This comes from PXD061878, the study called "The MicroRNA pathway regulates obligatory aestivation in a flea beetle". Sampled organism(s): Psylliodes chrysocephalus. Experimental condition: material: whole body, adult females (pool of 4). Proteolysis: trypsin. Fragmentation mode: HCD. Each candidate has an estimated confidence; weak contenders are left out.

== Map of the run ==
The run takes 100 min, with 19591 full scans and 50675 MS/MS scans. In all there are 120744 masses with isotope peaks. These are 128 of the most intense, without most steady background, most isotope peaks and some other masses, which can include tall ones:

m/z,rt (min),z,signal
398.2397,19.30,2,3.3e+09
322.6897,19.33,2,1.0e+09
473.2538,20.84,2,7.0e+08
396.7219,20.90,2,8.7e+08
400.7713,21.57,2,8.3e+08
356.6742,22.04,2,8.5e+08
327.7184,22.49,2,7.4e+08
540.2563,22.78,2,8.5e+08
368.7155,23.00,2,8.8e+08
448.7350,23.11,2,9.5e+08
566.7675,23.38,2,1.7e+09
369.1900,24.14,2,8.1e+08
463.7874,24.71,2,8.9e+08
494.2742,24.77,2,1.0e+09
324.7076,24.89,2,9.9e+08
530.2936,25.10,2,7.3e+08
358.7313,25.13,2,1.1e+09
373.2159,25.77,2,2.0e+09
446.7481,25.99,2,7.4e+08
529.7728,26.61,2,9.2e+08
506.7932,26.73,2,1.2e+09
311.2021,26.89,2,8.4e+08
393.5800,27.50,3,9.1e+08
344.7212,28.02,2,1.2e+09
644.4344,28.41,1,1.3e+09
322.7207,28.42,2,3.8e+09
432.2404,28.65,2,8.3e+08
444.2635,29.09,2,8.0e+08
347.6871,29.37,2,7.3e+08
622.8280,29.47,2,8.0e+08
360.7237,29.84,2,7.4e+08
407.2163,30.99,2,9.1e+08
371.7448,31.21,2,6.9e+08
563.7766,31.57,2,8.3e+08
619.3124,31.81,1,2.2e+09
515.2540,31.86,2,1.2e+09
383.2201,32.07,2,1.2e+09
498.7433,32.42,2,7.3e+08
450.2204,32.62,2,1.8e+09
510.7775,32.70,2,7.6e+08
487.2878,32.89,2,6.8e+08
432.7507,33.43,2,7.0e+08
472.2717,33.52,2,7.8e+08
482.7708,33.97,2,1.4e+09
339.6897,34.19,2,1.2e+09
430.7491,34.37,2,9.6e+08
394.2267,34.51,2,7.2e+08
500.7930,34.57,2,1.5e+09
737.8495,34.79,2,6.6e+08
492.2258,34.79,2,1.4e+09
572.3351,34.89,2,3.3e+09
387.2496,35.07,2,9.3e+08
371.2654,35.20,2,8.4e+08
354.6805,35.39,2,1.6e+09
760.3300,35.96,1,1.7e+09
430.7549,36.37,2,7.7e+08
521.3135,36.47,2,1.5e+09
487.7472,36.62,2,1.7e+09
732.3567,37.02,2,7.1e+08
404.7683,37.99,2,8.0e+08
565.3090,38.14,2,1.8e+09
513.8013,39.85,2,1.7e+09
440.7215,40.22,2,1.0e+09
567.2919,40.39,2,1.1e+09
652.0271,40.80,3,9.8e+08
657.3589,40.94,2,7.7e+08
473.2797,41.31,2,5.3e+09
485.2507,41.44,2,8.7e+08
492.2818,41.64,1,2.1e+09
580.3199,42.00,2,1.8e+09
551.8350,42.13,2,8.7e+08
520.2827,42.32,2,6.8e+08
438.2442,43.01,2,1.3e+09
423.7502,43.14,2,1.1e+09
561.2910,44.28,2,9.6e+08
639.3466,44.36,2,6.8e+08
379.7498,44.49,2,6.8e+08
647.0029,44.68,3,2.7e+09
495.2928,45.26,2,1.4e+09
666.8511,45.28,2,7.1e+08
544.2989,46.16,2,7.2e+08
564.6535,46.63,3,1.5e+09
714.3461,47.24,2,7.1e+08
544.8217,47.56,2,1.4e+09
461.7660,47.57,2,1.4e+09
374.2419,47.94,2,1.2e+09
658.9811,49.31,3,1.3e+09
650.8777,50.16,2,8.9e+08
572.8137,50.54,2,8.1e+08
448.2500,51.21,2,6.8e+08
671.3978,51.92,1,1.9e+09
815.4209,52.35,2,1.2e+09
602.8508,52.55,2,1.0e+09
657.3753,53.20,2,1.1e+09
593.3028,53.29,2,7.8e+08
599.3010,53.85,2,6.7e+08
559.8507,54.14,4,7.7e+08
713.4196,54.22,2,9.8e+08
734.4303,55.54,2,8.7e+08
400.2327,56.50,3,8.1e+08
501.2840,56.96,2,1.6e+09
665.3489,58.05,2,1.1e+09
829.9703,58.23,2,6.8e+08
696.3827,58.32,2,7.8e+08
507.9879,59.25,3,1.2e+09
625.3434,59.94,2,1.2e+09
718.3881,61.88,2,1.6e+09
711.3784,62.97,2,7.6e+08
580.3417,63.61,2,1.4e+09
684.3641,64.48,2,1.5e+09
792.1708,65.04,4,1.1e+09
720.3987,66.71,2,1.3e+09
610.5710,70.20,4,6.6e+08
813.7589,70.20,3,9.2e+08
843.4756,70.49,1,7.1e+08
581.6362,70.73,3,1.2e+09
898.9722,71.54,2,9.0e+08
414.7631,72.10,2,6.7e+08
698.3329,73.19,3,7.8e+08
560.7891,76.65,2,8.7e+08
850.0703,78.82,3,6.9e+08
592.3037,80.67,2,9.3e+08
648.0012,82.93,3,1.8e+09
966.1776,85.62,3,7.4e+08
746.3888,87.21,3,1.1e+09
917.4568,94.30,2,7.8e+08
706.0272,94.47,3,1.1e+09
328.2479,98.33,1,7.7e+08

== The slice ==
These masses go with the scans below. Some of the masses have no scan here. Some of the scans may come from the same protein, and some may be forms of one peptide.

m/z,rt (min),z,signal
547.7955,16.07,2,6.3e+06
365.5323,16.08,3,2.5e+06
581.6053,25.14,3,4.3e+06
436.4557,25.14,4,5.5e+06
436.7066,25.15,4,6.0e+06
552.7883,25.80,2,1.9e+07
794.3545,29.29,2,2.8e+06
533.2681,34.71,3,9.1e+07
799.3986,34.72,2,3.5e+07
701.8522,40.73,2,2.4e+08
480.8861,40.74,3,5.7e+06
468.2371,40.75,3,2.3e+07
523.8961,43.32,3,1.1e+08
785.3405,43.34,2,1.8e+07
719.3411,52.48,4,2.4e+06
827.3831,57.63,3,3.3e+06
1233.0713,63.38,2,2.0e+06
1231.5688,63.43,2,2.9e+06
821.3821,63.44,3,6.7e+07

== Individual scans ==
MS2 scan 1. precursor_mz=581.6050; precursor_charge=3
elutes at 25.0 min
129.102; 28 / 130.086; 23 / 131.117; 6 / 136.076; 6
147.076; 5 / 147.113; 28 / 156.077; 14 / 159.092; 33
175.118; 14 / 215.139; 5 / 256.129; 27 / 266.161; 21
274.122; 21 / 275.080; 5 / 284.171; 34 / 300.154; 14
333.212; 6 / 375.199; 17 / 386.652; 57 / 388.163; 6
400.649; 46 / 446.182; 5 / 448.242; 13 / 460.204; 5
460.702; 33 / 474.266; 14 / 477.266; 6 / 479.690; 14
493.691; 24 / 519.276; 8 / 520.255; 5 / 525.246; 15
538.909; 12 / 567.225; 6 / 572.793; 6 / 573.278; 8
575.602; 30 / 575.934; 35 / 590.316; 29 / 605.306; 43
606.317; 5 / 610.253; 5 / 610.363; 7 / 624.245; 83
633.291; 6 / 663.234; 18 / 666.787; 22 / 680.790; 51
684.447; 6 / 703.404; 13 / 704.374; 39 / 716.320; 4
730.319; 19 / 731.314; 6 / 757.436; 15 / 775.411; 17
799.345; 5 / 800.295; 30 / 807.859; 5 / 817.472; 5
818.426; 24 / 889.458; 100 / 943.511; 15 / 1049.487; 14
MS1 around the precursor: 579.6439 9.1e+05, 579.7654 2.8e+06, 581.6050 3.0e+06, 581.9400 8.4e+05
Potential peptides:
1. RC(cam)EC(cam)GHWFNLVHK	99%
Assignments:
129.102; 28 (y1-H2O+) / 130.086; 23 (y1-NH3+) / 131.117; 6 (?) / 136.076; 6 (?)
147.076; 5 (?) / 147.113; 28 (y1+) / 156.077; 14 (?) / 159.092; 33 (imm(W))
175.118; 14 (?) / 215.139; 5 (?) / 256.129; 27 (?) / 266.161; 21 (y2-H2O+)
274.122; 21 (?) / 275.080; 5 (?) / 284.171; 34 (y2+) / 300.154; 14 (?)
333.212; 6 (?) / 375.199; 17 (?) / 386.652; 57 (?) / 388.163; 6 (?)
400.649; 46 (b6++) / 446.182; 5 (b3+) / 448.242; 13 (?) / 460.204; 5 (?)
460.702; 33 (?) / 474.266; 14 (?) / 477.266; 6 (?) / 479.690; 14 (?)
493.691; 24 (b7++) / 519.276; 8 (?) / 520.255; 5 (?) / 525.246; 15 (?)
538.909; 12 (?) / 567.225; 6 (b8++) / 572.793; 6 (?) / 573.278; 8 (?)
575.602; 30 (precursor-H2O+++) / 575.934; 35 (precursor-NH3+++) / 590.316; 29 (?) / 605.306; 43 (?)
606.317; 5 (?) / 610.253; 5 (?) / 610.363; 7 (y5+) / 624.245; 83 (b9++)
633.291; 6 (?) / 663.234; 18 (b5+) / 666.787; 22 (?) / 680.790; 51 (b10++)
684.447; 6 (?) / 703.404; 13 (?) / 704.374; 39 (?) / 716.320; 4 (?)
730.319; 19 (b11++) / 731.314; 6 (?) / 757.436; 15 (y6+) / 775.411; 17 (?)
799.345; 5 (?) / 800.295; 30 (b6+) / 807.859; 5 (?) / 817.472; 5 (?)
818.426; 24 (?) / 889.458; 100 (?) / 943.511; 15 (y7+) / 1049.487; 14 (?)
Further peaks fit a co-eluting peptide: IC(cam)NAVMVAER [z=2] - 175.118 (y1+); 274.122 (b2+); 375.199 (y3+); 388.163 (b3+); 474.266 (y4+); 605.306 (y5+); 704.374 (y6+); 775.411 (y7+); 889.458 (y8+); 1049.487 (y9+)

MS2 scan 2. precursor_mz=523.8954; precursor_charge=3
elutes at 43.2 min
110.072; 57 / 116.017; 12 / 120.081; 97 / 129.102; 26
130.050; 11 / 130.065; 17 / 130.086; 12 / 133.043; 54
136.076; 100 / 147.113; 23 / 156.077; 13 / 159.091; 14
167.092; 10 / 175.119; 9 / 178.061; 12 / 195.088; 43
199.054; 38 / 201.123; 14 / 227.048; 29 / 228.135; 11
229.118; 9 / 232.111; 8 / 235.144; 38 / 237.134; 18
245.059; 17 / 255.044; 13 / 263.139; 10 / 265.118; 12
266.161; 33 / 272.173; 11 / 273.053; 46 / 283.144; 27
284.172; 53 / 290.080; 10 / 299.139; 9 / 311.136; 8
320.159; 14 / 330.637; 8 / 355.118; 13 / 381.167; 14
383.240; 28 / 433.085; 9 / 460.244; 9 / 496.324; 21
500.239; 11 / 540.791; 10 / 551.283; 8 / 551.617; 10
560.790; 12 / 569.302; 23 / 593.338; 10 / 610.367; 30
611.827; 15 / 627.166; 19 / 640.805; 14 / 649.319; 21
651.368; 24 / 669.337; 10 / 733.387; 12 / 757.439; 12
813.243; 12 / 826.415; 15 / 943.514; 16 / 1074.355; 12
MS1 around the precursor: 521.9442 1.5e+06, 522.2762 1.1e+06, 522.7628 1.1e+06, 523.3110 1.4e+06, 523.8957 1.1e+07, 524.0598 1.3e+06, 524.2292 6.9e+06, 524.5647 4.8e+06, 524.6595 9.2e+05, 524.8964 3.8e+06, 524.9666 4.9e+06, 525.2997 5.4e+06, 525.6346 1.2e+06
Potential peptides: no confident match

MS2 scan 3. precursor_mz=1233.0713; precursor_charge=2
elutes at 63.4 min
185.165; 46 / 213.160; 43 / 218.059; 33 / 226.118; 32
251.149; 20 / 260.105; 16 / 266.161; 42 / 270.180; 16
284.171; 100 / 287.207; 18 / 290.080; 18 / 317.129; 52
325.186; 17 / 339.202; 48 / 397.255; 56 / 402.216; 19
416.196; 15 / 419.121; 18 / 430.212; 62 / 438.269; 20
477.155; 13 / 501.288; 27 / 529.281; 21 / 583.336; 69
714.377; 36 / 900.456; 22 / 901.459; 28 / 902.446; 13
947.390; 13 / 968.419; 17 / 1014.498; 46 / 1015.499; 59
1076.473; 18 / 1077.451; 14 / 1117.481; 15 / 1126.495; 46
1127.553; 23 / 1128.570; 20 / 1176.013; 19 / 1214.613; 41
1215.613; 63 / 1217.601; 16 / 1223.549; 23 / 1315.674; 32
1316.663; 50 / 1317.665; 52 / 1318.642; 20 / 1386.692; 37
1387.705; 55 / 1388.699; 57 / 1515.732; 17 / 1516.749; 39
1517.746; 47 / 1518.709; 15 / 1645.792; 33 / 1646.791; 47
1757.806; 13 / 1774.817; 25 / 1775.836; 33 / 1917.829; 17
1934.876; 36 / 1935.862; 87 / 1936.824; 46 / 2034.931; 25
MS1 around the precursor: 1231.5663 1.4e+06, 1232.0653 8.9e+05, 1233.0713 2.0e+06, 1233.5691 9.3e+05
Potential peptides:
1. LVGC(cam)VC(cam)EEEATSINWMWLHK as its M+3 isotope	99%
Assignments:
185.165; 46 (a2+) / 213.160; 43 (b2+) / 218.059; 33 (?) / 226.118; 32 (?)
251.149; 20 (?) / 260.105; 16 (?) / 266.161; 42 (y2-H2O+) / 270.180; 16 (b3+)
284.171; 100 (y2+) / 287.207; 18 (?) / 290.080; 18 (?) / 317.129; 52 (int(VGC(cam)))
325.186; 17 (?) / 339.202; 48 (?) / 397.255; 56 (y3+) / 402.216; 19 (a4+)
416.196; 15 (int(VGC(cam)V)) / 419.121; 18 (int(C(cam)EE)) / 430.212; 62 (b4+) / 438.269; 20 (?)
477.155; 13 (int(GC(cam)VC(cam))) / 501.288; 27 (a5+) / 529.281; 21 (b5+) / 583.336; 69 (y4+)
714.377; 36 (y5+) / 900.456; 22 (y6+) / 901.459; 28 (y6+ iso1) / 902.446; 13 (?)
947.390; 13 (b8+) / 968.419; 17 (?) / 1014.498; 46 (y7+) / 1015.499; 59 (y7+ iso1)
1076.473; 18 (?) / 1077.451; 14 (?) / 1117.481; 15 (?) / 1126.495; 46 (?)
1127.553; 23 (?) / 1128.570; 20 (?) / 1176.013; 19 (?) / 1214.613; 41 (y9+)
1215.613; 63 (y9+ iso1) / 1217.601; 16 (?) / 1223.549; 23 (?) / 1315.674; 32 (y10+)
1316.663; 50 (?) / 1317.665; 52 (?) / 1318.642; 20 (?) / 1386.692; 37 (y11+)
1387.705; 55 (y11+ iso1) / 1388.699; 57 (y11+ iso2) / 1515.732; 17 (y12+) / 1516.749; 39 (?)
1517.746; 47 (?) / 1518.709; 15 (?) / 1645.792; 33 (?) / 1646.791; 47 (?)
1757.806; 13 (?) / 1774.817; 25 (?) / 1775.836; 33 (?) / 1917.829; 17 (?)
1934.876; 36 (?) / 1935.862; 87 (?) / 1936.824; 46 (?) / 2034.931; 25 (?)

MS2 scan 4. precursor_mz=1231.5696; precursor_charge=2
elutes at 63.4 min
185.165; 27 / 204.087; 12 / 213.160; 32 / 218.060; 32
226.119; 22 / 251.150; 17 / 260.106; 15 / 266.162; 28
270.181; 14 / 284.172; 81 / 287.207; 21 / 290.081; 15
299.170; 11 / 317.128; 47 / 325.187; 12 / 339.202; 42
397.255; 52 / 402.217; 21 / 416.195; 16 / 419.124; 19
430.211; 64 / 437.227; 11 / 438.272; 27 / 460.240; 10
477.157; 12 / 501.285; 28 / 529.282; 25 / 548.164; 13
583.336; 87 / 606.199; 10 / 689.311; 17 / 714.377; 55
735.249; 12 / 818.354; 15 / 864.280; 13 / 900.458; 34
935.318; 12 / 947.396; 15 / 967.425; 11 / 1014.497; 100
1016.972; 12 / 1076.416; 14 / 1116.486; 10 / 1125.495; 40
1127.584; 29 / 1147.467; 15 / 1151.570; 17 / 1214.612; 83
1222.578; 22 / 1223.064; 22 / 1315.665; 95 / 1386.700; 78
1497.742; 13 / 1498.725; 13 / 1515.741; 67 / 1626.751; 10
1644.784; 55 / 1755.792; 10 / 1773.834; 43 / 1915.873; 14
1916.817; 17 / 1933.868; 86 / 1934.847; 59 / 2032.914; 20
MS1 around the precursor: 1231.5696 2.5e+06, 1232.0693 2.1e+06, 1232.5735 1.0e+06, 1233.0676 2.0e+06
Potential peptides:
1. LVGC(cam)VC(cam)EEEATSINWMWLHK	99%
Assignments:
185.165; 27 (a2+) / 204.087; 12 (?) / 213.160; 32 (b2+) / 218.060; 32 (int(GC(cam)))
226.119; 22 (?) / 251.150; 17 (int(LH)) / 260.106; 15 (int(C(cam)V)) / 266.162; 28 (y2-H2O+)
270.181; 14 (b3+) / 284.172; 81 (y2+) / 287.207; 21 (?) / 290.081; 15 (int(C(cam)E))
299.170; 11 (?) / 317.128; 47 (int(VGC(cam))) / 325.187; 12 (?) / 339.202; 42 (?)
397.255; 52 (y3+) / 402.217; 21 (a4+) / 416.195; 16 (int(VGC(cam)V)) / 419.124; 19 (int(C(cam)EE))
430.211; 64 (b4+) / 437.227; 11 (int(WLH)) / 438.272; 27 (?) / 460.240; 10 (?)
477.157; 12 (int(GC(cam)VC(cam))) / 501.285; 28 (a5+) / 529.282; 25 (b5+) / 548.164; 13 (int(C(cam)EEE))
583.336; 87 (y4+) / 606.199; 10 (?) / 689.311; 17 (b6+) / 714.377; 55 (y5+)
735.249; 12 (?) / 818.354; 15 (b7+) / 864.280; 13 (?) / 900.458; 34 (y6+)
935.318; 12 (?) / 947.396; 15 (b8+) / 967.425; 11 (y15++) / 1014.497; 100 (y7+)
1016.972; 12 (y16++) / 1076.416; 14 (?) / 1116.486; 10 (y18-H2O++) / 1125.495; 40 (y18++)
1127.584; 29 (y8+) / 1147.467; 15 (b10+) / 1151.570; 17 (?) / 1214.612; 83 (y9+)
1222.578; 22 (precursor-H2O++) / 1223.064; 22 (precursor-NH3++) / 1315.665; 95 (y10+) / 1386.700; 78 (y11+)
1497.742; 13 (y12-H2O+) / 1498.725; 13 (y12-NH3+) / 1515.741; 67 (y12+) / 1626.751; 10 (?)
1644.784; 55 (y13+) / 1755.792; 10 (?) / 1773.834; 43 (y14+) / 1915.873; 14 (?)
1916.817; 17 (y15-NH3+) / 1933.868; 86 (y15+) / 1934.847; 59 (?) / 2032.914; 20 (y16+)

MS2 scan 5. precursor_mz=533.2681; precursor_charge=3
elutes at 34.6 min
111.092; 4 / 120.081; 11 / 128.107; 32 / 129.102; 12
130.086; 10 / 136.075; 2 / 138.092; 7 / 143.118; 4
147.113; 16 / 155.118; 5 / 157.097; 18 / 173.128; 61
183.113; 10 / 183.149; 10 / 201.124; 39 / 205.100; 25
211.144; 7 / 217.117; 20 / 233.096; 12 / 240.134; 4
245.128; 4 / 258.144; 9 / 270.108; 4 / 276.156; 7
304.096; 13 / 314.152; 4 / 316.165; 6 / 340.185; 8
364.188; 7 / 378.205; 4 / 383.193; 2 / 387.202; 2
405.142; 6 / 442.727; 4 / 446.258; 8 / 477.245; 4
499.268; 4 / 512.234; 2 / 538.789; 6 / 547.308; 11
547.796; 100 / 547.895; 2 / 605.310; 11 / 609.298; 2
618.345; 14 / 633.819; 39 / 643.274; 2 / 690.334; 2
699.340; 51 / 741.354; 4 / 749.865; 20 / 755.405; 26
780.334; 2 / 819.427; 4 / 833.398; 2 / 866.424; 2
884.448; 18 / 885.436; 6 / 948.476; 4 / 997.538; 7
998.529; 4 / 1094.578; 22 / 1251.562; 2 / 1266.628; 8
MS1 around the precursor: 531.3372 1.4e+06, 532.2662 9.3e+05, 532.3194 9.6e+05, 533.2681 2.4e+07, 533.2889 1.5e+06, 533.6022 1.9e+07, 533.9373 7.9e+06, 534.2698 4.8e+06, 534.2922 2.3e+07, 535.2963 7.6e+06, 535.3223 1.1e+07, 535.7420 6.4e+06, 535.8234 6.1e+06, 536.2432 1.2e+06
Potential peptides:
1. VTMGDPLEHATGLEK	99%
Assignments:
111.092; 4 (?) / 120.081; 11 (?) / 128.107; 32 (?) / 129.102; 12 (y1-H2O+)
130.086; 10 (y1-NH3+) / 136.075; 2 (?) / 138.092; 7 (?) / 143.118; 4 (?)
147.113; 16 (y1+) / 155.118; 5 (?) / 157.097; 18 (?) / 173.128; 61 (a2+)
183.113; 10 (b2-H2O+) / 183.149; 10 (int(PL-CO)) / 201.124; 39 (b2+) / 205.100; 25 (int(TM-CO))
211.144; 7 (int(PL)) / 217.117; 20 (?) / 233.096; 12 (int(TM)) / 240.134; 4 (?)
245.128; 4 (?) / 258.144; 9 (y2-H2O+) / 270.108; 4 (int(GDP)) / 276.156; 7 (y2+)
304.096; 13 (int(MGD)) / 314.152; 4 (b3-H2O+) / 316.165; 6 (?) / 340.185; 8 (int(PLE))
364.188; 7 (?) / 378.205; 4 (y7++) / 383.193; 2 (int(GDPL)) / 387.202; 2 (?)
405.142; 6 (int(TMGD)) / 442.727; 4 (y8++) / 446.258; 8 (y4+) / 477.245; 4 (int(PLEH))
499.268; 4 (y9++) / 512.234; 2 (?) / 538.789; 6 (y10-H2O++) / 547.308; 11 (y5+)
547.796; 100 (y10++) / 547.895; 2 (?) / 605.310; 11 (y11++) / 609.298; 2 (?)
618.345; 14 (y6+) / 633.819; 39 (y12++) / 643.274; 2 (?) / 690.334; 2 (y13-H2O++)
699.340; 51 (y13++) / 741.354; 4 (y14-NH3++) / 749.865; 20 (y14++) / 755.405; 26 (y7+)
780.334; 2 (?) / 819.427; 4 (?) / 833.398; 2 (?) / 866.424; 2 (?)
884.448; 18 (y8+) / 885.436; 6 (?) / 948.476; 4 (?) / 997.538; 7 (y9+)
998.529; 4 (?) / 1094.578; 22 (y10+) / 1251.562; 2 (?) / 1266.628; 8 (y12+)

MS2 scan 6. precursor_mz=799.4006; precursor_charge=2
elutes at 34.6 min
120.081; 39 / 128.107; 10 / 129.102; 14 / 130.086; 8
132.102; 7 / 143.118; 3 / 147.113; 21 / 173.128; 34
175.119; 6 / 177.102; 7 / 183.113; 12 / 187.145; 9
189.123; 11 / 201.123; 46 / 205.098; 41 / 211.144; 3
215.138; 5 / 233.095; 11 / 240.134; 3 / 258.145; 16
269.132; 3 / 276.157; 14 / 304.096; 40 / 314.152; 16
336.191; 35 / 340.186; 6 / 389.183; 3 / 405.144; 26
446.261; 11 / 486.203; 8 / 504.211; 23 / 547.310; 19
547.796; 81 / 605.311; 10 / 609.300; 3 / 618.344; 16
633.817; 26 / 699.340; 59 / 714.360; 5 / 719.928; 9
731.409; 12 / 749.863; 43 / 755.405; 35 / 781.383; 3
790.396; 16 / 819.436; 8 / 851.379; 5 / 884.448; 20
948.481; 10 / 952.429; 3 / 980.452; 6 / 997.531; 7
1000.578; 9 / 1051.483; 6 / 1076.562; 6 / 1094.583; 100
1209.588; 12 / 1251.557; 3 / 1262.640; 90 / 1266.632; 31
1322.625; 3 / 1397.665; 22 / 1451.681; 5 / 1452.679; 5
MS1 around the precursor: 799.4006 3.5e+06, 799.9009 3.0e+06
The same neutral mass as scan 5, in a different charge state and at about the same time. Shared peaks include that scan's y9+, y10+, y10++, y11++, y12+, y12++, y13++ and y14++.
Potential peptides:
1. VTMGDPLEHATGLEK	99%
Assignments:
120.081; 39 (?) / 128.107; 10 (?) / 129.102; 14 (y1-H2O+) / 130.086; 8 (y1-NH3+)
132.102; 7 (?) / 143.118; 3 (?) / 147.113; 21 (y1+) / 173.128; 34 (a2+)
175.119; 6 (?) / 177.102; 7 (?) / 183.113; 12 (b2-H2O+) / 187.145; 9 (?)
189.123; 11 (?) / 201.123; 46 (b2+) / 205.098; 41 (?) / 211.144; 3 (int(PL))
215.138; 5 (?) / 233.095; 11 (int(TM)) / 240.134; 3 (?) / 258.145; 16 (y2-H2O+)
269.132; 3 (?) / 276.157; 14 (y2+) / 304.096; 40 (int(MGD)) / 314.152; 16 (b3-H2O+)
336.191; 35 (?) / 340.186; 6 (int(PLE)) / 389.183; 3 (b4+) / 405.144; 26 (int(TMGD))
446.261; 11 (y4+) / 486.203; 8 (b5-H2O+) / 504.211; 23 (b5+) / 547.310; 19 (y5+)
547.796; 81 (y10++) / 605.311; 10 (y11++) / 609.300; 3 (?) / 618.344; 16 (y6+)
633.817; 26 (y12++) / 699.340; 59 (y13++) / 714.360; 5 (?) / 719.928; 9 (?)
731.409; 12 (?) / 749.863; 43 (y14++) / 755.405; 35 (y7+) / 781.383; 3 (?)
790.396; 16 (precursor-H2O++) / 819.436; 8 (?) / 851.379; 5 (?) / 884.448; 20 (y8+)
948.481; 10 (?) / 952.429; 3 (?) / 980.452; 6 (b9+) / 997.531; 7 (y9+)
1000.578; 9 (?) / 1051.483; 6 (b10+) / 1076.562; 6 (y10-H2O+) / 1094.583; 100 (y10+)
1209.588; 12 (?) / 1251.557; 3 (?) / 1262.640; 90 (?) / 1266.632; 31 (y12+)
1322.625; 3 (?) / 1397.665; 22 (y13+) / 1451.681; 5 (b14+) / 1452.679; 5 (b14+ iso1)

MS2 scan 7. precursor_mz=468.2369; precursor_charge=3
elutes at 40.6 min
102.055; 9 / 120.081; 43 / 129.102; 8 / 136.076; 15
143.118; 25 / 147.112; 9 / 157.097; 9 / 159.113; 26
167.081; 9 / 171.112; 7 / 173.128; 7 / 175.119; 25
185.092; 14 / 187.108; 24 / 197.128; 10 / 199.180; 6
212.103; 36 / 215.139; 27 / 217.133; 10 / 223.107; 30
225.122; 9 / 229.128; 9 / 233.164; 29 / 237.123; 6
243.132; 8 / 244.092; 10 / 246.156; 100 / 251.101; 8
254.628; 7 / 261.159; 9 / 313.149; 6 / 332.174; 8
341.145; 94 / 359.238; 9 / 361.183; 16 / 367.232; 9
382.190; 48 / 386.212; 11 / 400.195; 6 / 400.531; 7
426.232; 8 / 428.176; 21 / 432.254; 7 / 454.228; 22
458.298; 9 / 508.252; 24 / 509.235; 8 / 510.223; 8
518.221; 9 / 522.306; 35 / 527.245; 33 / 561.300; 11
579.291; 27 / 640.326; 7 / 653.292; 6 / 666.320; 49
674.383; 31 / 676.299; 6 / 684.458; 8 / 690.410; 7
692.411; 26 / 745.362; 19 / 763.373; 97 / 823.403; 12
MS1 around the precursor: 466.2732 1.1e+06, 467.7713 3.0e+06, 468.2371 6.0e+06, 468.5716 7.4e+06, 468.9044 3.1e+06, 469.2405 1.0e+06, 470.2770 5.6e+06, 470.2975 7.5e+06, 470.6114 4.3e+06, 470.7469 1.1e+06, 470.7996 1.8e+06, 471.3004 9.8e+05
Potential peptides:
1. VSPNEIPSAFDAR	99%
Assignments:
102.055; 9 (imm(E)) / 120.081; 43 (imm(F)) / 129.102; 8 (?) / 136.076; 15 (?)
143.118; 25 (?) / 147.112; 9 (?) / 157.097; 9 (int(SP-CO)) / 159.113; 26 (a2+)
167.081; 9 (int(SP-H2O)) / 171.112; 7 (?) / 173.128; 7 (?) / 175.119; 25 (y1+)
185.092; 14 (int(SP)) / 187.108; 24 (b2+) / 197.128; 10 (?) / 199.180; 6 (?)
212.103; 36 (int(PN)) / 215.139; 27 (int(EI-CO)) / 217.133; 10 (?) / 223.107; 30 (?)
225.122; 9 (int(EI-H2O)) / 229.128; 9 (y2-NH3+) / 233.164; 29 (?) / 237.123; 6 (?)
243.132; 8 (int(EI)) / 244.092; 10 (int(NE)) / 246.156; 100 (y2+) / 251.101; 8 (?)
254.628; 7 (y4++) / 261.159; 9 (?) / 313.149; 6 (?) / 332.174; 8 (?)
341.145; 94 (int(PNE)) / 359.238; 9 (?) / 361.183; 16 (y3+) / 367.232; 9 (?)
382.190; 48 (y7++) / 386.212; 11 (?) / 400.195; 6 (?) / 400.531; 7 (?)
426.232; 8 (?) / 428.176; 21 (int(SPNE)) / 432.254; 7 (?) / 454.228; 22 (int(PNEI))
458.298; 9 (?) / 508.252; 24 (y4+) / 509.235; 8 (b5-H2O+) / 510.223; 8 (b5-NH3+)
518.221; 9 (int(PSAFD)) / 522.306; 35 (?) / 527.245; 33 (b5+) / 561.300; 11 (?)
579.291; 27 (y5+) / 640.326; 7 (b6+) / 653.292; 6 (?) / 666.320; 49 (y6+)
674.383; 31 (?) / 676.299; 6 (?) / 684.458; 8 (?) / 690.410; 7 (?)
692.411; 26 (?) / 745.362; 19 (y7-H2O+) / 763.373; 97 (y7+) / 823.403; 12 (?)

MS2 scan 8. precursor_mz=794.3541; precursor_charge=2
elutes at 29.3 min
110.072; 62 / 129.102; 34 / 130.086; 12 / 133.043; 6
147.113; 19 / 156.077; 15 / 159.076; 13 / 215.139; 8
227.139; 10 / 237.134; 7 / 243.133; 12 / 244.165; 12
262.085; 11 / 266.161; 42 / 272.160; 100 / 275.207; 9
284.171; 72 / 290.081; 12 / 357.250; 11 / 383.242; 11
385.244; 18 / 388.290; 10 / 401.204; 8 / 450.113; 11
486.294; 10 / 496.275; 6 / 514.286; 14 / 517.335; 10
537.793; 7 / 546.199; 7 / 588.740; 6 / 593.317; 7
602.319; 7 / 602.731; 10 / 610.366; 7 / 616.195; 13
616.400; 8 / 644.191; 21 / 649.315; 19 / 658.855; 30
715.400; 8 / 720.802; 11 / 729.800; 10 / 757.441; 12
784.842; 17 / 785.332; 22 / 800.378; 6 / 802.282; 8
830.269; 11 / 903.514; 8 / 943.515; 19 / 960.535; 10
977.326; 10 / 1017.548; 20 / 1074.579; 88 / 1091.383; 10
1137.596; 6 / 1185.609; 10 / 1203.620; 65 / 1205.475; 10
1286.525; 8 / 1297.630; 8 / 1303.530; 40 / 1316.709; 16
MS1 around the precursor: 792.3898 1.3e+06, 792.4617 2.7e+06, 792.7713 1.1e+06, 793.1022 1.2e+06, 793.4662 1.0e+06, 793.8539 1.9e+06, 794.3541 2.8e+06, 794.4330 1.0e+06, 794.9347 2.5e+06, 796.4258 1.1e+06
Potential peptides:
1. C(cam)EC(cam)GHWFNLVHK as its M+1 isotope	99%
Assignments:
110.072; 62 (imm(H)) / 129.102; 34 (y1-H2O+) / 130.086; 12 (y1-NH3+) / 133.043; 6 (a1+)
147.113; 19 (y1+) / 156.077; 15 (?) / 159.076; 13 (?) / 215.139; 8 (?)
227.139; 10 (?) / 237.134; 7 (?) / 243.133; 12 (?) / 244.165; 12 (?)
262.085; 11 (a2+) / 266.161; 42 (y2-H2O+) / 272.160; 100 (?) / 275.207; 9 (?)
284.171; 72 (y2+) / 290.081; 12 (b2+) / 357.250; 11 (?) / 383.242; 11 (y3+)
385.244; 18 (?) / 388.290; 10 (?) / 401.204; 8 (?) / 450.113; 11 (b3+)
486.294; 10 (?) / 496.275; 6 (?) / 514.286; 14 (?) / 517.335; 10 (?)
537.793; 7 (?) / 546.199; 7 (b8++) / 588.740; 6 (?) / 593.317; 7 (?)
602.319; 7 (?) / 602.731; 10 (b9++) / 610.366; 7 (y5+) / 616.195; 13 (a5+)
616.400; 8 (?) / 644.191; 21 (b5+) / 649.315; 19 (y10++) / 658.855; 30 (?)
715.400; 8 (?) / 720.802; 11 (b11++) / 729.800; 10 (?) / 757.441; 12 (y6+)
784.842; 17 (precursor-H2O++) / 785.332; 22 (precursor-NH3++) / 800.378; 6 (?) / 802.282; 8 (?)
830.269; 11 (b6+) / 903.514; 8 (?) / 943.515; 19 (y7+) / 960.535; 10 (?)
977.326; 10 (b7+) / 1017.548; 20 (?) / 1074.579; 88 (?) / 1091.383; 10 (b8+)
1137.596; 6 (y9+) / 1185.609; 10 (?) / 1203.620; 65 (?) / 1205.475; 10 (?)
1286.525; 8 (b10-NH3+) / 1297.630; 8 (y10+) / 1303.530; 40 (b10+) / 1316.709; 16 (?)

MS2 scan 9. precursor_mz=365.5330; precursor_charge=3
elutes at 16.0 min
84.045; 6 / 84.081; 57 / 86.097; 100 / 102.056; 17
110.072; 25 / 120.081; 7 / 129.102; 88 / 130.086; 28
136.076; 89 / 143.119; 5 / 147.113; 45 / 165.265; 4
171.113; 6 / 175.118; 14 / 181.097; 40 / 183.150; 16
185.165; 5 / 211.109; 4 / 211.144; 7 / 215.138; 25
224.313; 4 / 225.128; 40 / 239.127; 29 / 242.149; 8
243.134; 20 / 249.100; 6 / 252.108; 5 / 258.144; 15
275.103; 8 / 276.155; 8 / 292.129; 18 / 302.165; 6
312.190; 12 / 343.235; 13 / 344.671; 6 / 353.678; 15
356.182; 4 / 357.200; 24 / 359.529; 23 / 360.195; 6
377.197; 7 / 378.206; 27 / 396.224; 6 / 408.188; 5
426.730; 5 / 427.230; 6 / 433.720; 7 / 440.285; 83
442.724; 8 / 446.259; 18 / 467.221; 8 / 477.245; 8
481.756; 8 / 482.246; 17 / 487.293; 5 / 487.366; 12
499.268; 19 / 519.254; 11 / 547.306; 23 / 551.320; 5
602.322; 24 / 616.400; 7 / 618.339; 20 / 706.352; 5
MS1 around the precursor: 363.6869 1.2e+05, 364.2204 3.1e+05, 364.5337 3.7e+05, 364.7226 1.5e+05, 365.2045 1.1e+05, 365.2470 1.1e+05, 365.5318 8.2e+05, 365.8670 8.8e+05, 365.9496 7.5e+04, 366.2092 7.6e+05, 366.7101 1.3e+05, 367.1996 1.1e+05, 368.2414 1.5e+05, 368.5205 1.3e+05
Compared with scan 5, the neutral mass is about 503.21 Da lighter. Recurring here: that scan's y1+, y2+, y4+, y5+, y6+, y7++, y8++ and y9++.
Potential peptides:
1. PLEHATGLEK	99%
Assignments:
84.045; 6 (imm(E-H2O)) / 84.081; 57 (imm(K-NH3)) / 86.097; 100 (imm(L/I)) / 102.056; 17 (imm(E))
110.072; 25 (imm(H)) / 120.081; 7 (?) / 129.102; 88 (y1-H2O+) / 130.086; 28 (y1-NH3+)
136.076; 89 (?) / 143.119; 5 (?) / 147.113; 45 (y1+) / 165.265; 4 (?)
171.113; 6 (?) / 175.118; 14 (?) / 181.097; 40 (?) / 183.150; 16 (a2+)
185.165; 5 (?) / 211.109; 4 (?) / 211.144; 7 (b2+) / 215.138; 25 (?)
224.313; 4 (?) / 225.128; 40 (?) / 239.127; 29 (b4++) / 242.149; 8 (?)
243.134; 20 (?) / 249.100; 6 (?) / 252.108; 5 (?) / 258.144; 15 (y2-H2O+)
275.103; 8 (?) / 276.155; 8 (y2+) / 292.129; 18 (?) / 302.165; 6 (?)
312.190; 12 (a3+) / 343.235; 13 (?) / 344.671; 6 (b7-H2O++) / 353.678; 15 (b7++)
356.182; 4 (?) / 357.200; 24 (?) / 359.529; 23 (precursor-H2O+++) / 360.195; 6 (?)
377.197; 7 (?) / 378.206; 27 (y7++) / 396.224; 6 (?) / 408.188; 5 (?)
426.730; 5 (?) / 427.230; 6 (?) / 433.720; 7 (y8-H2O++) / 440.285; 83 (?)
442.724; 8 (y8++) / 446.259; 18 (y4+) / 467.221; 8 (?) / 477.245; 8 (b4+)
481.756; 8 (?) / 482.246; 17 (?) / 487.293; 5 (?) / 487.366; 12 (?)
499.268; 19 (y9++) / 519.254; 11 (?) / 547.306; 23 (y5+) / 551.320; 5 (?)
602.322; 24 (?) / 616.400; 7 (?) / 618.339; 20 (y6+) / 706.352; 5 (b7+)

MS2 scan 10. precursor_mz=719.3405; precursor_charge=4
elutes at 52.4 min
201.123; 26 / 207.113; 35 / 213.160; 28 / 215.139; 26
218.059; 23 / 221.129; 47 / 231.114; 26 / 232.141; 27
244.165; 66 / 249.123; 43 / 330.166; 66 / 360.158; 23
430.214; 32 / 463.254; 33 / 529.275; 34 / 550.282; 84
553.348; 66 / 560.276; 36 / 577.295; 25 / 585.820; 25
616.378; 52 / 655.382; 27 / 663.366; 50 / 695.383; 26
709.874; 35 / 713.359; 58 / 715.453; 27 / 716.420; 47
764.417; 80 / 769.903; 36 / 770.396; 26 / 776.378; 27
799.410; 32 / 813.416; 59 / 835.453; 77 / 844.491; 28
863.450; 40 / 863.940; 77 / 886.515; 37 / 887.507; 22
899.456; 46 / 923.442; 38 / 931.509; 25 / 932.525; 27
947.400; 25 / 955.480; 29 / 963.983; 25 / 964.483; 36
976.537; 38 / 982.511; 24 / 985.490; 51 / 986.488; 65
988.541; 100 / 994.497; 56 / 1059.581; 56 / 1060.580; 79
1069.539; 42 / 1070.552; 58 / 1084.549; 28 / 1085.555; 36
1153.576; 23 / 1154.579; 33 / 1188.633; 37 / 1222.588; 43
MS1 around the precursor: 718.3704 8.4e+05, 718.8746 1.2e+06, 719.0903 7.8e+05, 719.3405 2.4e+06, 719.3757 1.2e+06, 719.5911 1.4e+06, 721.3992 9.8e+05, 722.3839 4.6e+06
Potential peptides:
1. LVGC(cam)VC(cam)EEEATSINWMWLHKGEPK as its M+1 isotope	90%
Assignments:
201.123; 26 (?) / 207.113; 35 (?) / 213.160; 28 (b2+) / 215.139; 26 (?)
218.059; 23 (?) / 221.129; 47 (?) / 231.114; 26 (?) / 232.141; 27 (?)
244.165; 66 (y2+) / 249.123; 43 (?) / 330.166; 66 (?) / 360.158; 23 (?)
430.214; 32 (b4+) / 463.254; 33 (?) / 529.275; 34 (b5+) / 550.282; 84 (?)
553.348; 66 (?) / 560.276; 36 (?) / 577.295; 25 (?) / 585.820; 25 (?)
616.378; 52 (?) / 655.382; 27 (?) / 663.366; 50 (?) / 695.383; 26 (y6+)
709.874; 35 (?) / 713.359; 58 (y11++) / 715.453; 27 (?) / 716.420; 47 (?)
764.417; 80 (?) / 769.903; 36 (y12++) / 770.396; 26 (?) / 776.378; 27 (?)
799.410; 32 (?) / 813.416; 59 (y13++) / 835.453; 77 (?) / 844.491; 28 (?)
863.450; 40 (?) / 863.940; 77 (y14++) / 886.515; 37 (?) / 887.507; 22 (?)
899.456; 46 (y15++) / 923.442; 38 (?) / 931.509; 25 (?) / 932.525; 27 (?)
947.400; 25 (b8+) / 955.480; 29 (y16-NH3++) / 963.983; 25 (y16++) / 964.483; 36 (y16++ iso1)
976.537; 38 (y8-H2O+) / 982.511; 24 (?) / 985.490; 51 (?) / 986.488; 65 (?)
988.541; 100 (?) / 994.497; 56 (?) / 1059.581; 56 (?) / 1060.580; 79 (?)
1069.539; 42 (?) / 1070.552; 58 (?) / 1084.549; 28 (?) / 1085.555; 36 (?)
1153.576; 23 (?) / 1154.579; 33 (?) / 1188.633; 37 (?) / 1222.588; 43 (y20++)

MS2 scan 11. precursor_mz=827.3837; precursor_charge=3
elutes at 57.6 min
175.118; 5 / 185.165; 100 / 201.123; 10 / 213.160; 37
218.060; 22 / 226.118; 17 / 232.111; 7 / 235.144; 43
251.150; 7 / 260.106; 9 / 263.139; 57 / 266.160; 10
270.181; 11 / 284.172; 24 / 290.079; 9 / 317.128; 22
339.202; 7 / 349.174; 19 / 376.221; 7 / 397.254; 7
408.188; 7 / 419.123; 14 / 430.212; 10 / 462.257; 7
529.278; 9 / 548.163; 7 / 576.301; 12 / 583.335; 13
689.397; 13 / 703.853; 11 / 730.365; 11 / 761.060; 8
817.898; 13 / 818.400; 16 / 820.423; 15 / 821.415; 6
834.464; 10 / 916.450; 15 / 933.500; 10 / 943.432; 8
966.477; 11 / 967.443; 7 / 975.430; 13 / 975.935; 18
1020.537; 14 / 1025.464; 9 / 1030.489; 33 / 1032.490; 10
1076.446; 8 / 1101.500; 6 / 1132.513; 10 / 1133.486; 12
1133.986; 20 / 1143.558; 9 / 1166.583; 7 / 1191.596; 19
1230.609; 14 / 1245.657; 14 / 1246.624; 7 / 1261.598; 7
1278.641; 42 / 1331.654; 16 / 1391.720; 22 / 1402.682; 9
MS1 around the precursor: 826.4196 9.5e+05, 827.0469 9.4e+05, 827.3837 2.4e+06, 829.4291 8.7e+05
Potential peptides:
1. LVGC(cam)VC(cam)EEEATSINWM(ox)WLHK as its M+2 isotope	99%
Assignments:
175.118; 5 (?) / 185.165; 100 (a2+) / 201.123; 10 (?) / 213.160; 37 (b2+)
218.060; 22 (?) / 226.118; 17 (?) / 232.111; 7 (?) / 235.144; 43 (?)
251.150; 7 (?) / 260.106; 9 (?) / 263.139; 57 (?) / 266.160; 10 (y2-H2O+)
270.181; 11 (b3+) / 284.172; 24 (y2+) / 290.079; 9 (?) / 317.128; 22 (int(VGC(cam)))
339.202; 7 (?) / 349.174; 19 (?) / 376.221; 7 (?) / 397.254; 7 (y3+)
408.188; 7 (?) / 419.123; 14 (int(C(cam)EE)) / 430.212; 10 (b4+) / 462.257; 7 (?)
529.278; 9 (b5+) / 548.163; 7 (int(C(cam)EEE)) / 576.301; 12 (?) / 583.335; 13 (y4+)
689.397; 13 (?) / 703.853; 11 (?) / 730.365; 11 (y5+) / 761.060; 8 (?)
817.898; 13 (?) / 818.400; 16 (?) / 820.423; 15 (?) / 821.415; 6 (?)
834.464; 10 (?) / 916.450; 15 (y6+) / 933.500; 10 (?) / 943.432; 8 (y15-CH4SO++)
966.477; 11 (?) / 967.443; 7 (?) / 975.430; 13 (y15++) / 975.935; 18 (y15++ iso1)
1020.537; 14 (?) / 1025.464; 9 (?) / 1030.489; 33 (y7+) / 1032.490; 10 (?)
1076.446; 8 (b9+) / 1101.500; 6 (?) / 1132.513; 10 (?) / 1133.486; 12 (y18++)
1133.986; 20 (y18++ iso1) / 1143.558; 9 (?) / 1166.583; 7 (?) / 1191.596; 19 (?)
1230.609; 14 (y9+) / 1245.657; 14 (?) / 1246.624; 7 (?) / 1261.598; 7 (?)
1278.641; 42 (?) / 1331.654; 16 (y10+) / 1391.720; 22 (?) / 1402.682; 9 (y11+)

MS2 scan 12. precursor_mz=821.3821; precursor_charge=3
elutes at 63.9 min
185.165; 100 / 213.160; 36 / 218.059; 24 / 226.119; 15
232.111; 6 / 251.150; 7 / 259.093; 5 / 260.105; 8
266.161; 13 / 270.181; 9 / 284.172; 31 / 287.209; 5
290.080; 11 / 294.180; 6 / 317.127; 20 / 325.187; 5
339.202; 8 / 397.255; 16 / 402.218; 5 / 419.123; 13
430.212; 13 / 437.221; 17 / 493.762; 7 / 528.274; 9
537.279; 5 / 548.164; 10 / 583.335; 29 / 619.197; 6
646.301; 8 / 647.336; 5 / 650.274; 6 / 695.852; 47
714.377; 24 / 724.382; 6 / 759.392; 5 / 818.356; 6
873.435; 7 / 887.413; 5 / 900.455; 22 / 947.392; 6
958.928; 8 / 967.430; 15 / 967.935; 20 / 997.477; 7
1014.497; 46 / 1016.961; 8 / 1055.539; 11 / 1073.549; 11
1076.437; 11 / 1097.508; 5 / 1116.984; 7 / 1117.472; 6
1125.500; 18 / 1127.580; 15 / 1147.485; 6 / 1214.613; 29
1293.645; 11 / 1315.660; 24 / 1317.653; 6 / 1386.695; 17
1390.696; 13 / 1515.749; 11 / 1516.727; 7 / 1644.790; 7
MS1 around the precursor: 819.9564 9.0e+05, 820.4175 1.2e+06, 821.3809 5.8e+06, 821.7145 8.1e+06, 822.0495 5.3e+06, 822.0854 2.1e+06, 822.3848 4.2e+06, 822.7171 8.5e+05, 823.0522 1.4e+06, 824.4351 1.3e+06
Same neutral mass as scan 4, at another charge. Shared peaks include that scan's y9+, y10+, y11+, y12+, y13+, y15++, y16++ and y18++.
Potential peptides:
1. LVGC(cam)VC(cam)EEEATSINWMWLHK	99%
Assignments:
185.165; 100 (a2+) / 213.160; 36 (b2+) / 218.059; 24 (int(GC(cam))) / 226.119; 15 (?)
232.111; 6 (int(C(cam)V-CO)) / 251.150; 7 (int(LH)) / 259.093; 5 (int(EE)) / 260.105; 8 (int(C(cam)V))
266.161; 13 (y2-H2O+) / 270.181; 9 (b3+) / 284.172; 31 (y2+) / 287.209; 5 (?)
290.080; 11 (int(C(cam)E)) / 294.180; 6 (?) / 317.127; 20 (int(VGC(cam))) / 325.187; 5 (?)
339.202; 8 (?) / 397.255; 16 (y3+) / 402.218; 5 (a4+) / 419.123; 13 (int(C(cam)EE))
430.212; 13 (b4+) / 437.221; 17 (?) / 493.762; 7 (?) / 528.274; 9 (?)
537.279; 5 (?) / 548.164; 10 (int(C(cam)EEE)) / 583.335; 29 (y4+) / 619.197; 6 (?)
646.301; 8 (?) / 647.336; 5 (?) / 650.274; 6 (?) / 695.852; 47 (?)
714.377; 24 (y5+) / 724.382; 6 (?) / 759.392; 5 (?) / 818.356; 6 (b7+)
873.435; 7 (?) / 887.413; 5 (y14++) / 900.455; 22 (y6+) / 947.392; 6 (b8+)
958.928; 8 (y15-NH3++) / 967.430; 15 (y15++) / 967.935; 20 (y15++ iso1) / 997.477; 7 (y7-NH3+)
1014.497; 46 (y7+) / 1016.961; 8 (y16++) / 1055.539; 11 (?) / 1073.549; 11 (?)
1076.437; 11 (b9+) / 1097.508; 5 (?) / 1116.984; 7 (y18-NH3++) / 1117.472; 6 (?)
1125.500; 18 (y18++) / 1127.580; 15 (y8+) / 1147.485; 6 (b10+) / 1214.613; 29 (y9+)
1293.645; 11 (?) / 1315.660; 24 (y10+) / 1317.653; 6 (?) / 1386.695; 17 (y11+)
1390.696; 13 (?) / 1515.749; 11 (y12+) / 1516.727; 7 (?) / 1644.790; 7 (y13+)

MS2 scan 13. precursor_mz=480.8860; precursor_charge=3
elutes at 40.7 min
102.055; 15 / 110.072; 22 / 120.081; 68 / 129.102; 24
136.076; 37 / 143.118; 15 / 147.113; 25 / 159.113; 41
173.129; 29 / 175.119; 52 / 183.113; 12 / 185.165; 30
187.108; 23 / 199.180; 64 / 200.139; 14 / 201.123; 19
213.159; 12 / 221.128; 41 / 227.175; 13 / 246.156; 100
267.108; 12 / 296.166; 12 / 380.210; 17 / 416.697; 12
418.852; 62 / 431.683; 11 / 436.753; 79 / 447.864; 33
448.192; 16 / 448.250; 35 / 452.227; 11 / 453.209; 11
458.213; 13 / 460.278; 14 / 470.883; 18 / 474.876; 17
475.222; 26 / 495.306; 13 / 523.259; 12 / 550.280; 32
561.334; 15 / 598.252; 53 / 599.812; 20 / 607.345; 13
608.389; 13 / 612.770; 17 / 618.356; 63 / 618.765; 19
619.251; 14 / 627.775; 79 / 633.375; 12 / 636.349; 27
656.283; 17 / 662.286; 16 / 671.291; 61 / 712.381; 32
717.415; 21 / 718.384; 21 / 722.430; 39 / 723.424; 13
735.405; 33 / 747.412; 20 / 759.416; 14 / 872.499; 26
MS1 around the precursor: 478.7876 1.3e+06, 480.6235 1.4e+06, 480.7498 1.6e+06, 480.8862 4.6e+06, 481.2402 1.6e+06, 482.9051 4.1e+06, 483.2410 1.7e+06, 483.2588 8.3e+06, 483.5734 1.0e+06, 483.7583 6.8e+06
Potential peptides:
1. VSPNEIPSAFDAR + a calcium ion in place of two protons (+37.947 Da) (site open)	30%
Assignments:
102.055; 15 (?) / 110.072; 22 (?) / 120.081; 68 (imm(F)) / 129.102; 24 (?)
136.076; 37 (?) / 143.118; 15 (?) / 147.113; 25 (?) / 159.113; 41 (a2+)
173.129; 29 (?) / 175.119; 52 (y1+) / 183.113; 12 (?) / 185.165; 30 (?)
187.108; 23 (b2+) / 199.180; 64 (?) / 200.139; 14 (?) / 201.123; 19 (?)
213.159; 12 (?) / 221.128; 41 (?) / 227.175; 13 (?) / 246.156; 100 (y2+)
267.108; 12 (?) / 296.166; 12 (?) / 380.210; 17 (?) / 416.697; 12 (?)
418.852; 62 (y11+++) / 431.683; 11 (?) / 436.753; 79 (?) / 447.864; 33 (y12+++)
448.192; 16 (?) / 448.250; 35 (?) / 452.227; 11 (?) / 453.209; 11 (?)
458.213; 13 (?) / 460.278; 14 (?) / 470.883; 18 (?) / 474.876; 17 (?)
475.222; 26 (?) / 495.306; 13 (?) / 523.259; 12 (?) / 550.280; 32 (?)
561.334; 15 (?) / 598.252; 53 (?) / 599.812; 20 (?) / 607.345; 13 (?)
608.389; 13 (?) / 612.770; 17 (?) / 618.356; 63 (?) / 618.765; 19 (y11-H2O++)
619.251; 14 (?) / 627.775; 79 (y11++) / 633.375; 12 (?) / 636.349; 27 (?)
656.283; 17 (?) / 662.286; 16 (y12-H2O++) / 671.291; 61 (y12++) / 712.381; 32 (?)
717.415; 21 (?) / 718.384; 21 (?) / 722.430; 39 (?) / 723.424; 13 (?)
735.405; 33 (?) / 747.412; 20 (?) / 759.416; 14 (?) / 872.499; 26 (?)

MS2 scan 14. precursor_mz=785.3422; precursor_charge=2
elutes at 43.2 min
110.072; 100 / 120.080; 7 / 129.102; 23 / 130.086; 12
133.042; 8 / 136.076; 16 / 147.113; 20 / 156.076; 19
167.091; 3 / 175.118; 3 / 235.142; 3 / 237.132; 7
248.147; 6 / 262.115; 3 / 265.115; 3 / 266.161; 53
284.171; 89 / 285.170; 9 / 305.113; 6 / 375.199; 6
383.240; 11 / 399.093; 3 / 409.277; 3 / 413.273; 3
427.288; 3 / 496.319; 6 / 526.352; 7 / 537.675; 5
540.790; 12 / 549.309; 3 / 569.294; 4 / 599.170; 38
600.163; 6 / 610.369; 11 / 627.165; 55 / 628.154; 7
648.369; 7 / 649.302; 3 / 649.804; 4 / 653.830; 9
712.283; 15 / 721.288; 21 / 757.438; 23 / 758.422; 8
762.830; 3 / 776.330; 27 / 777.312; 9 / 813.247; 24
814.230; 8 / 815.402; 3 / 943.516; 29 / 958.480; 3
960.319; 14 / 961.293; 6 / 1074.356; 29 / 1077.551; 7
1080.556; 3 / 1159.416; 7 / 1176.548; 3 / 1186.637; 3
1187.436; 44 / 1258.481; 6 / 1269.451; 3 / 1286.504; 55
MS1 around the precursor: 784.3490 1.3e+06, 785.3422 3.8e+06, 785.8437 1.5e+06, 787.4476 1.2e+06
Compared with scan 1, the neutral mass is about 173.12 Da lighter. Recurring here: scan 1's y1+, y2+, y5+, y6+ and y7+. Moved by the same mass, divided by the ion's charge: scan 1's b6+ to 627.165 (b5+ here), b9++ to 537.675 (b8++ here).
Potential peptides:
1. C(pyrocam)EC(cam)GHWFNLVHK	70%
Assignments:
110.072; 100 (imm(H)) / 120.080; 7 (imm(F)) / 129.102; 23 (y1-H2O+) / 130.086; 12 (y1-NH3+)
133.042; 8 (imm(C(cam))) / 136.076; 16 (?) / 147.113; 20 (y1+) / 156.076; 19 (?)
167.091; 3 (?) / 175.118; 3 (?) / 235.142; 3 (?) / 237.132; 7 (?)
248.147; 6 (?) / 262.115; 3 (?) / 265.115; 3 (?) / 266.161; 53 (y2-H2O+)
284.171; 89 (y2+) / 285.170; 9 (?) / 305.113; 6 (?) / 375.199; 6 (int(FNL))
383.240; 11 (y3+) / 399.093; 3 (?) / 409.277; 3 (?) / 413.273; 3 (?)
427.288; 3 (?) / 496.319; 6 (y4+) / 526.352; 7 (?) / 537.675; 5 (b8++)
540.790; 12 (y8++) / 549.309; 3 (?) / 569.294; 4 (y9++) / 599.170; 38 (a5+)
600.163; 6 (?) / 610.369; 11 (y5+) / 627.165; 55 (b5+) / 628.154; 7 (?)
648.369; 7 (?) / 649.302; 3 (?) / 649.804; 4 (?) / 653.830; 9 (?)
712.283; 15 (b11++) / 721.288; 21 (?) / 757.438; 23 (y6+) / 758.422; 8 (?)
762.830; 3 (?) / 776.330; 27 (precursor-H2O++) / 777.312; 9 (?) / 813.247; 24 (b6+)
814.230; 8 (?) / 815.402; 3 (?) / 943.516; 29 (y7+) / 958.480; 3 (?)
960.319; 14 (b7+) / 961.293; 6 (?) / 1074.356; 29 (b8+) / 1077.551; 7 (?)
1080.556; 3 (y8+) / 1159.416; 7 (?) / 1176.548; 3 (?) / 1186.637; 3 (?)
1187.436; 44 (b9+) / 1258.481; 6 (?) / 1269.451; 3 (?) / 1286.504; 55 (b10+)

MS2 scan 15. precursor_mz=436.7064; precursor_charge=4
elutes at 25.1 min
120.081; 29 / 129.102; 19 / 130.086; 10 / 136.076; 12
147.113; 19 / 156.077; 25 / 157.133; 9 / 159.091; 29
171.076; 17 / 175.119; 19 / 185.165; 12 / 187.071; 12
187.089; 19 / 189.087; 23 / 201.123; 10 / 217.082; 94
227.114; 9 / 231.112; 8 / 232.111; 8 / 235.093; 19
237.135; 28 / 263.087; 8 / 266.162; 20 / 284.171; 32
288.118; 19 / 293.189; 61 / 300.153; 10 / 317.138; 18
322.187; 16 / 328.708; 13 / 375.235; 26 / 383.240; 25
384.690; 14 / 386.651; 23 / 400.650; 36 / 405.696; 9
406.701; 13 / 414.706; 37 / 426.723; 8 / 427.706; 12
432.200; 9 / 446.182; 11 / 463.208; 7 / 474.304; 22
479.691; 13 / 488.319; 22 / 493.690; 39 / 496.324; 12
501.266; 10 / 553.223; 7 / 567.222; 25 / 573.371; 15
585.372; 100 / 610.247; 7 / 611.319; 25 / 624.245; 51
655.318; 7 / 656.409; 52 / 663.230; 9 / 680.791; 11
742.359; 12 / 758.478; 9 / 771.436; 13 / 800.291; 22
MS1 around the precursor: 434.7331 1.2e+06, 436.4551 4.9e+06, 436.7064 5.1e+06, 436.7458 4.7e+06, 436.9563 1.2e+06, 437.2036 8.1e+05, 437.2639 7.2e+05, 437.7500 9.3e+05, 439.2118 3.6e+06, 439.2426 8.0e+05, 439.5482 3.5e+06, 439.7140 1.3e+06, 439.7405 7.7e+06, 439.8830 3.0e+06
Potential peptides:
1. RC(cam)EC(cam)GHWFNLVHK as its M+1 isotope	99%
Assignments:
120.081; 29 (imm(F)) / 129.102; 19 (y1-H2O+) / 130.086; 10 (y1-NH3+) / 136.076; 12 (?)
147.113; 19 (y1+) / 156.077; 25 (?) / 157.133; 9 (?) / 159.091; 29 (imm(W))
171.076; 17 (?) / 175.119; 19 (?) / 185.165; 12 (?) / 187.071; 12 (?)
187.089; 19 (?) / 189.087; 23 (?) / 201.123; 10 (?) / 217.082; 94 (?)
227.114; 9 (?) / 231.112; 8 (?) / 232.111; 8 (?) / 235.093; 19 (?)
237.135; 28 (?) / 263.087; 8 (?) / 266.162; 20 (y2-H2O+) / 284.171; 32 (y2+)
288.118; 19 (?) / 293.189; 61 (?) / 300.153; 10 (?) / 317.138; 18 (b2+)
322.187; 16 (?) / 328.708; 13 (?) / 375.235; 26 (?) / 383.240; 25 (y3+)
384.690; 14 (?) / 386.651; 23 (?) / 400.650; 36 (b6++) / 405.696; 9 (?)
406.701; 13 (?) / 414.706; 37 (?) / 426.723; 8 (?) / 427.706; 12 (?)
432.200; 9 (precursor-NH3++++) / 446.182; 11 (b3+) / 463.208; 7 (?) / 474.304; 22 (?)
479.691; 13 (?) / 488.319; 22 (?) / 493.690; 39 (b7++) / 496.324; 12 (y4+)
501.266; 10 (?) / 553.223; 7 (?) / 567.222; 25 (b8++) / 573.371; 15 (?)
585.372; 100 (?) / 610.247; 7 (?) / 611.319; 25 (?) / 624.245; 51 (b9++)
655.318; 7 (?) / 656.409; 52 (?) / 663.230; 9 (b5+) / 680.791; 11 (b10++)
742.359; 12 (?) / 758.478; 9 (?) / 771.436; 13 (?) / 800.291; 22 (b6+)

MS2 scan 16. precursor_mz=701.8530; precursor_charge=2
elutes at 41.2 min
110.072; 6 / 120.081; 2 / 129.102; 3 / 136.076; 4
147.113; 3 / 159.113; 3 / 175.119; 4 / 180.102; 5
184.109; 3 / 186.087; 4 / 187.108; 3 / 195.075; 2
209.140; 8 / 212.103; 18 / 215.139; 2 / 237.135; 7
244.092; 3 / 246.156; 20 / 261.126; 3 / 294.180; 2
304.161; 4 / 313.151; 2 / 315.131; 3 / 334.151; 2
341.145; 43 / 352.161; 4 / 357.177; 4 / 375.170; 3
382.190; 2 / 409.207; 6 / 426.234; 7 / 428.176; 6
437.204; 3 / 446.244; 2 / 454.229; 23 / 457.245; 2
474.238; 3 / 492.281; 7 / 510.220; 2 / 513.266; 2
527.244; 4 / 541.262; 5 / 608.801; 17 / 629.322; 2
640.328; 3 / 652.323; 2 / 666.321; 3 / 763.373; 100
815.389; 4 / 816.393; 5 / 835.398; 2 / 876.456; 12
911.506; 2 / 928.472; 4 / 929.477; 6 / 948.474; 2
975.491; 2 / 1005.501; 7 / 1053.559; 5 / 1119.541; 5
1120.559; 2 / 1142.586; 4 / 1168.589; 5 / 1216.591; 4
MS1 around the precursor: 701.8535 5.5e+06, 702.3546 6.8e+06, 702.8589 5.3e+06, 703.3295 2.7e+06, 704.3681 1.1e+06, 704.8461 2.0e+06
The same neutral mass as scan 7, in a different charge state. Shared peaks include that scan's b2+, b5+, b6+, y1+, y2+, y6+, y7+ and y7++.
Potential peptides:
1. VSPNEIPSAFDAR	99%
Assignments:
110.072; 6 (?) / 120.081; 2 (imm(F)) / 129.102; 3 (?) / 136.076; 4 (?)
147.113; 3 (?) / 159.113; 3 (a2+) / 175.119; 4 (y1+) / 180.102; 5 (?)
184.109; 3 (int(PN-CO)) / 186.087; 4 (?) / 187.108; 3 (b2+) / 195.075; 2 (?)
209.140; 8 (?) / 212.103; 18 (int(PN)) / 215.139; 2 (?) / 237.135; 7 (?)
244.092; 3 (int(NE)) / 246.156; 20 (y2+) / 261.126; 3 (?) / 294.180; 2 (?)
304.161; 4 (?) / 313.151; 2 (?) / 315.131; 3 (?) / 334.151; 2 (?)
341.145; 43 (int(PNE)) / 352.161; 4 (?) / 357.177; 4 (int(NEI)) / 375.170; 3 (?)
382.190; 2 (y7++) / 409.207; 6 (?) / 426.234; 7 (?) / 428.176; 6 (int(SPNE))
437.204; 3 (?) / 446.244; 2 (?) / 454.229; 23 (int(PNEI)) / 457.245; 2 (?)
474.238; 3 (?) / 492.281; 7 (?) / 510.220; 2 (b5-NH3+) / 513.266; 2 (?)
527.244; 4 (b5+) / 541.262; 5 (?) / 608.801; 17 (y11++) / 629.322; 2 (?)
640.328; 3 (b6+) / 652.323; 2 (y12++) / 666.321; 3 (y6+) / 763.373; 100 (y7+)
815.389; 4 (?) / 816.393; 5 (?) / 835.398; 2 (?) / 876.456; 12 (y8+)
911.506; 2 (?) / 928.472; 4 (?) / 929.477; 6 (?) / 948.474; 2 (?)
975.491; 2 (?) / 1005.501; 7 (y9+) / 1053.559; 5 (?) / 1119.541; 5 (y10+)
1120.559; 2 (?) / 1142.586; 4 (?) / 1168.589; 5 (?) / 1216.591; 4 (y11+)

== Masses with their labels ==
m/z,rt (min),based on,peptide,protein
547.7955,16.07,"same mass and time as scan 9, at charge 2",PLEHATGLEK,Uncharacterized protein (A0A9P0CYT5)
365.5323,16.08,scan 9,PLEHATGLEK,Uncharacterized protein (A0A9P0CYT5)
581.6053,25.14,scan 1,RC(cam)EC(cam)GHWFNLVHK,Uncharacterized protein (A0A9P0CYT5)
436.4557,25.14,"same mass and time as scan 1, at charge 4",RC(cam)EC(cam)GHWFNLVHK,Uncharacterized protein (A0A9P0CYT5)
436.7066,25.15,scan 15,RC(cam)EC(cam)GHWFNLVHK as its M+1 isotope,Uncharacterized protein (A0A9P0CYT5)
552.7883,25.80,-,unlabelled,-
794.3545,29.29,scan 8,C(cam)EC(cam)GHWFNLVHK as its M+1 isotope,Uncharacterized protein (A0A9P0CYT5)
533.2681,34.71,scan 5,VTMGDPLEHATGLEK,Uncharacterized protein (A0A9P0CYT5)
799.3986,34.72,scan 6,VTMGDPLEHATGLEK,Uncharacterized protein (A0A9P0CYT5)
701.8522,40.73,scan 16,VSPNEIPSAFDAR,Uncharacterized protein (A0A9P0CYT5)
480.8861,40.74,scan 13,VSPNEIPSAFDAR with a calcium ion in place of two protons (+37.947 Da) (unlocalised) (only a guess),"Uncharacterized protein (A0A9P0CYT5), if the peptide is right"
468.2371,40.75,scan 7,VSPNEIPSAFDAR,Uncharacterized protein (A0A9P0CYT5)
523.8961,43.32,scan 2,unlabelled,-
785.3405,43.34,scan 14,C(pyrocam)EC(cam)GHWFNLVHK (uncertain),"Uncharacterized protein (A0A9P0CYT5), if the peptide is right"
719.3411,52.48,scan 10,LVGC(cam)VC(cam)EEEATSINWMWLHKGEPK as its M+1 isotope,Uncharacterized protein (A0A9P0CYT5)
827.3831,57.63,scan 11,LVGC(cam)VC(cam)EEEATSINWM(ox)WLHK as its M+2 isotope,Uncharacterized protein (A0A9P0CYT5)
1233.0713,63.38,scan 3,LVGC(cam)VC(cam)EEEATSINWMWLHK as its M+3 isotope,Uncharacterized protein (A0A9P0CYT5)
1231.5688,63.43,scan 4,LVGC(cam)VC(cam)EEEATSINWMWLHK,Uncharacterized protein (A0A9P0CYT5)
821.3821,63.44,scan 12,LVGC(cam)VC(cam)EEEATSINWMWLHK,Uncharacterized protein (A0A9P0CYT5)

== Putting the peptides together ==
- Scans 1, 3, 4, 5, 6, 7, 8, 9, 10, 11, 12, 15 and 16: 7 peptides of Uncharacterized protein (PSYICH_LOCUS10974, A0A9P0CYT5). These scans cover residues 28-42 and 69-118 of its 121 residues. Scans 13 and 14 may belong here too.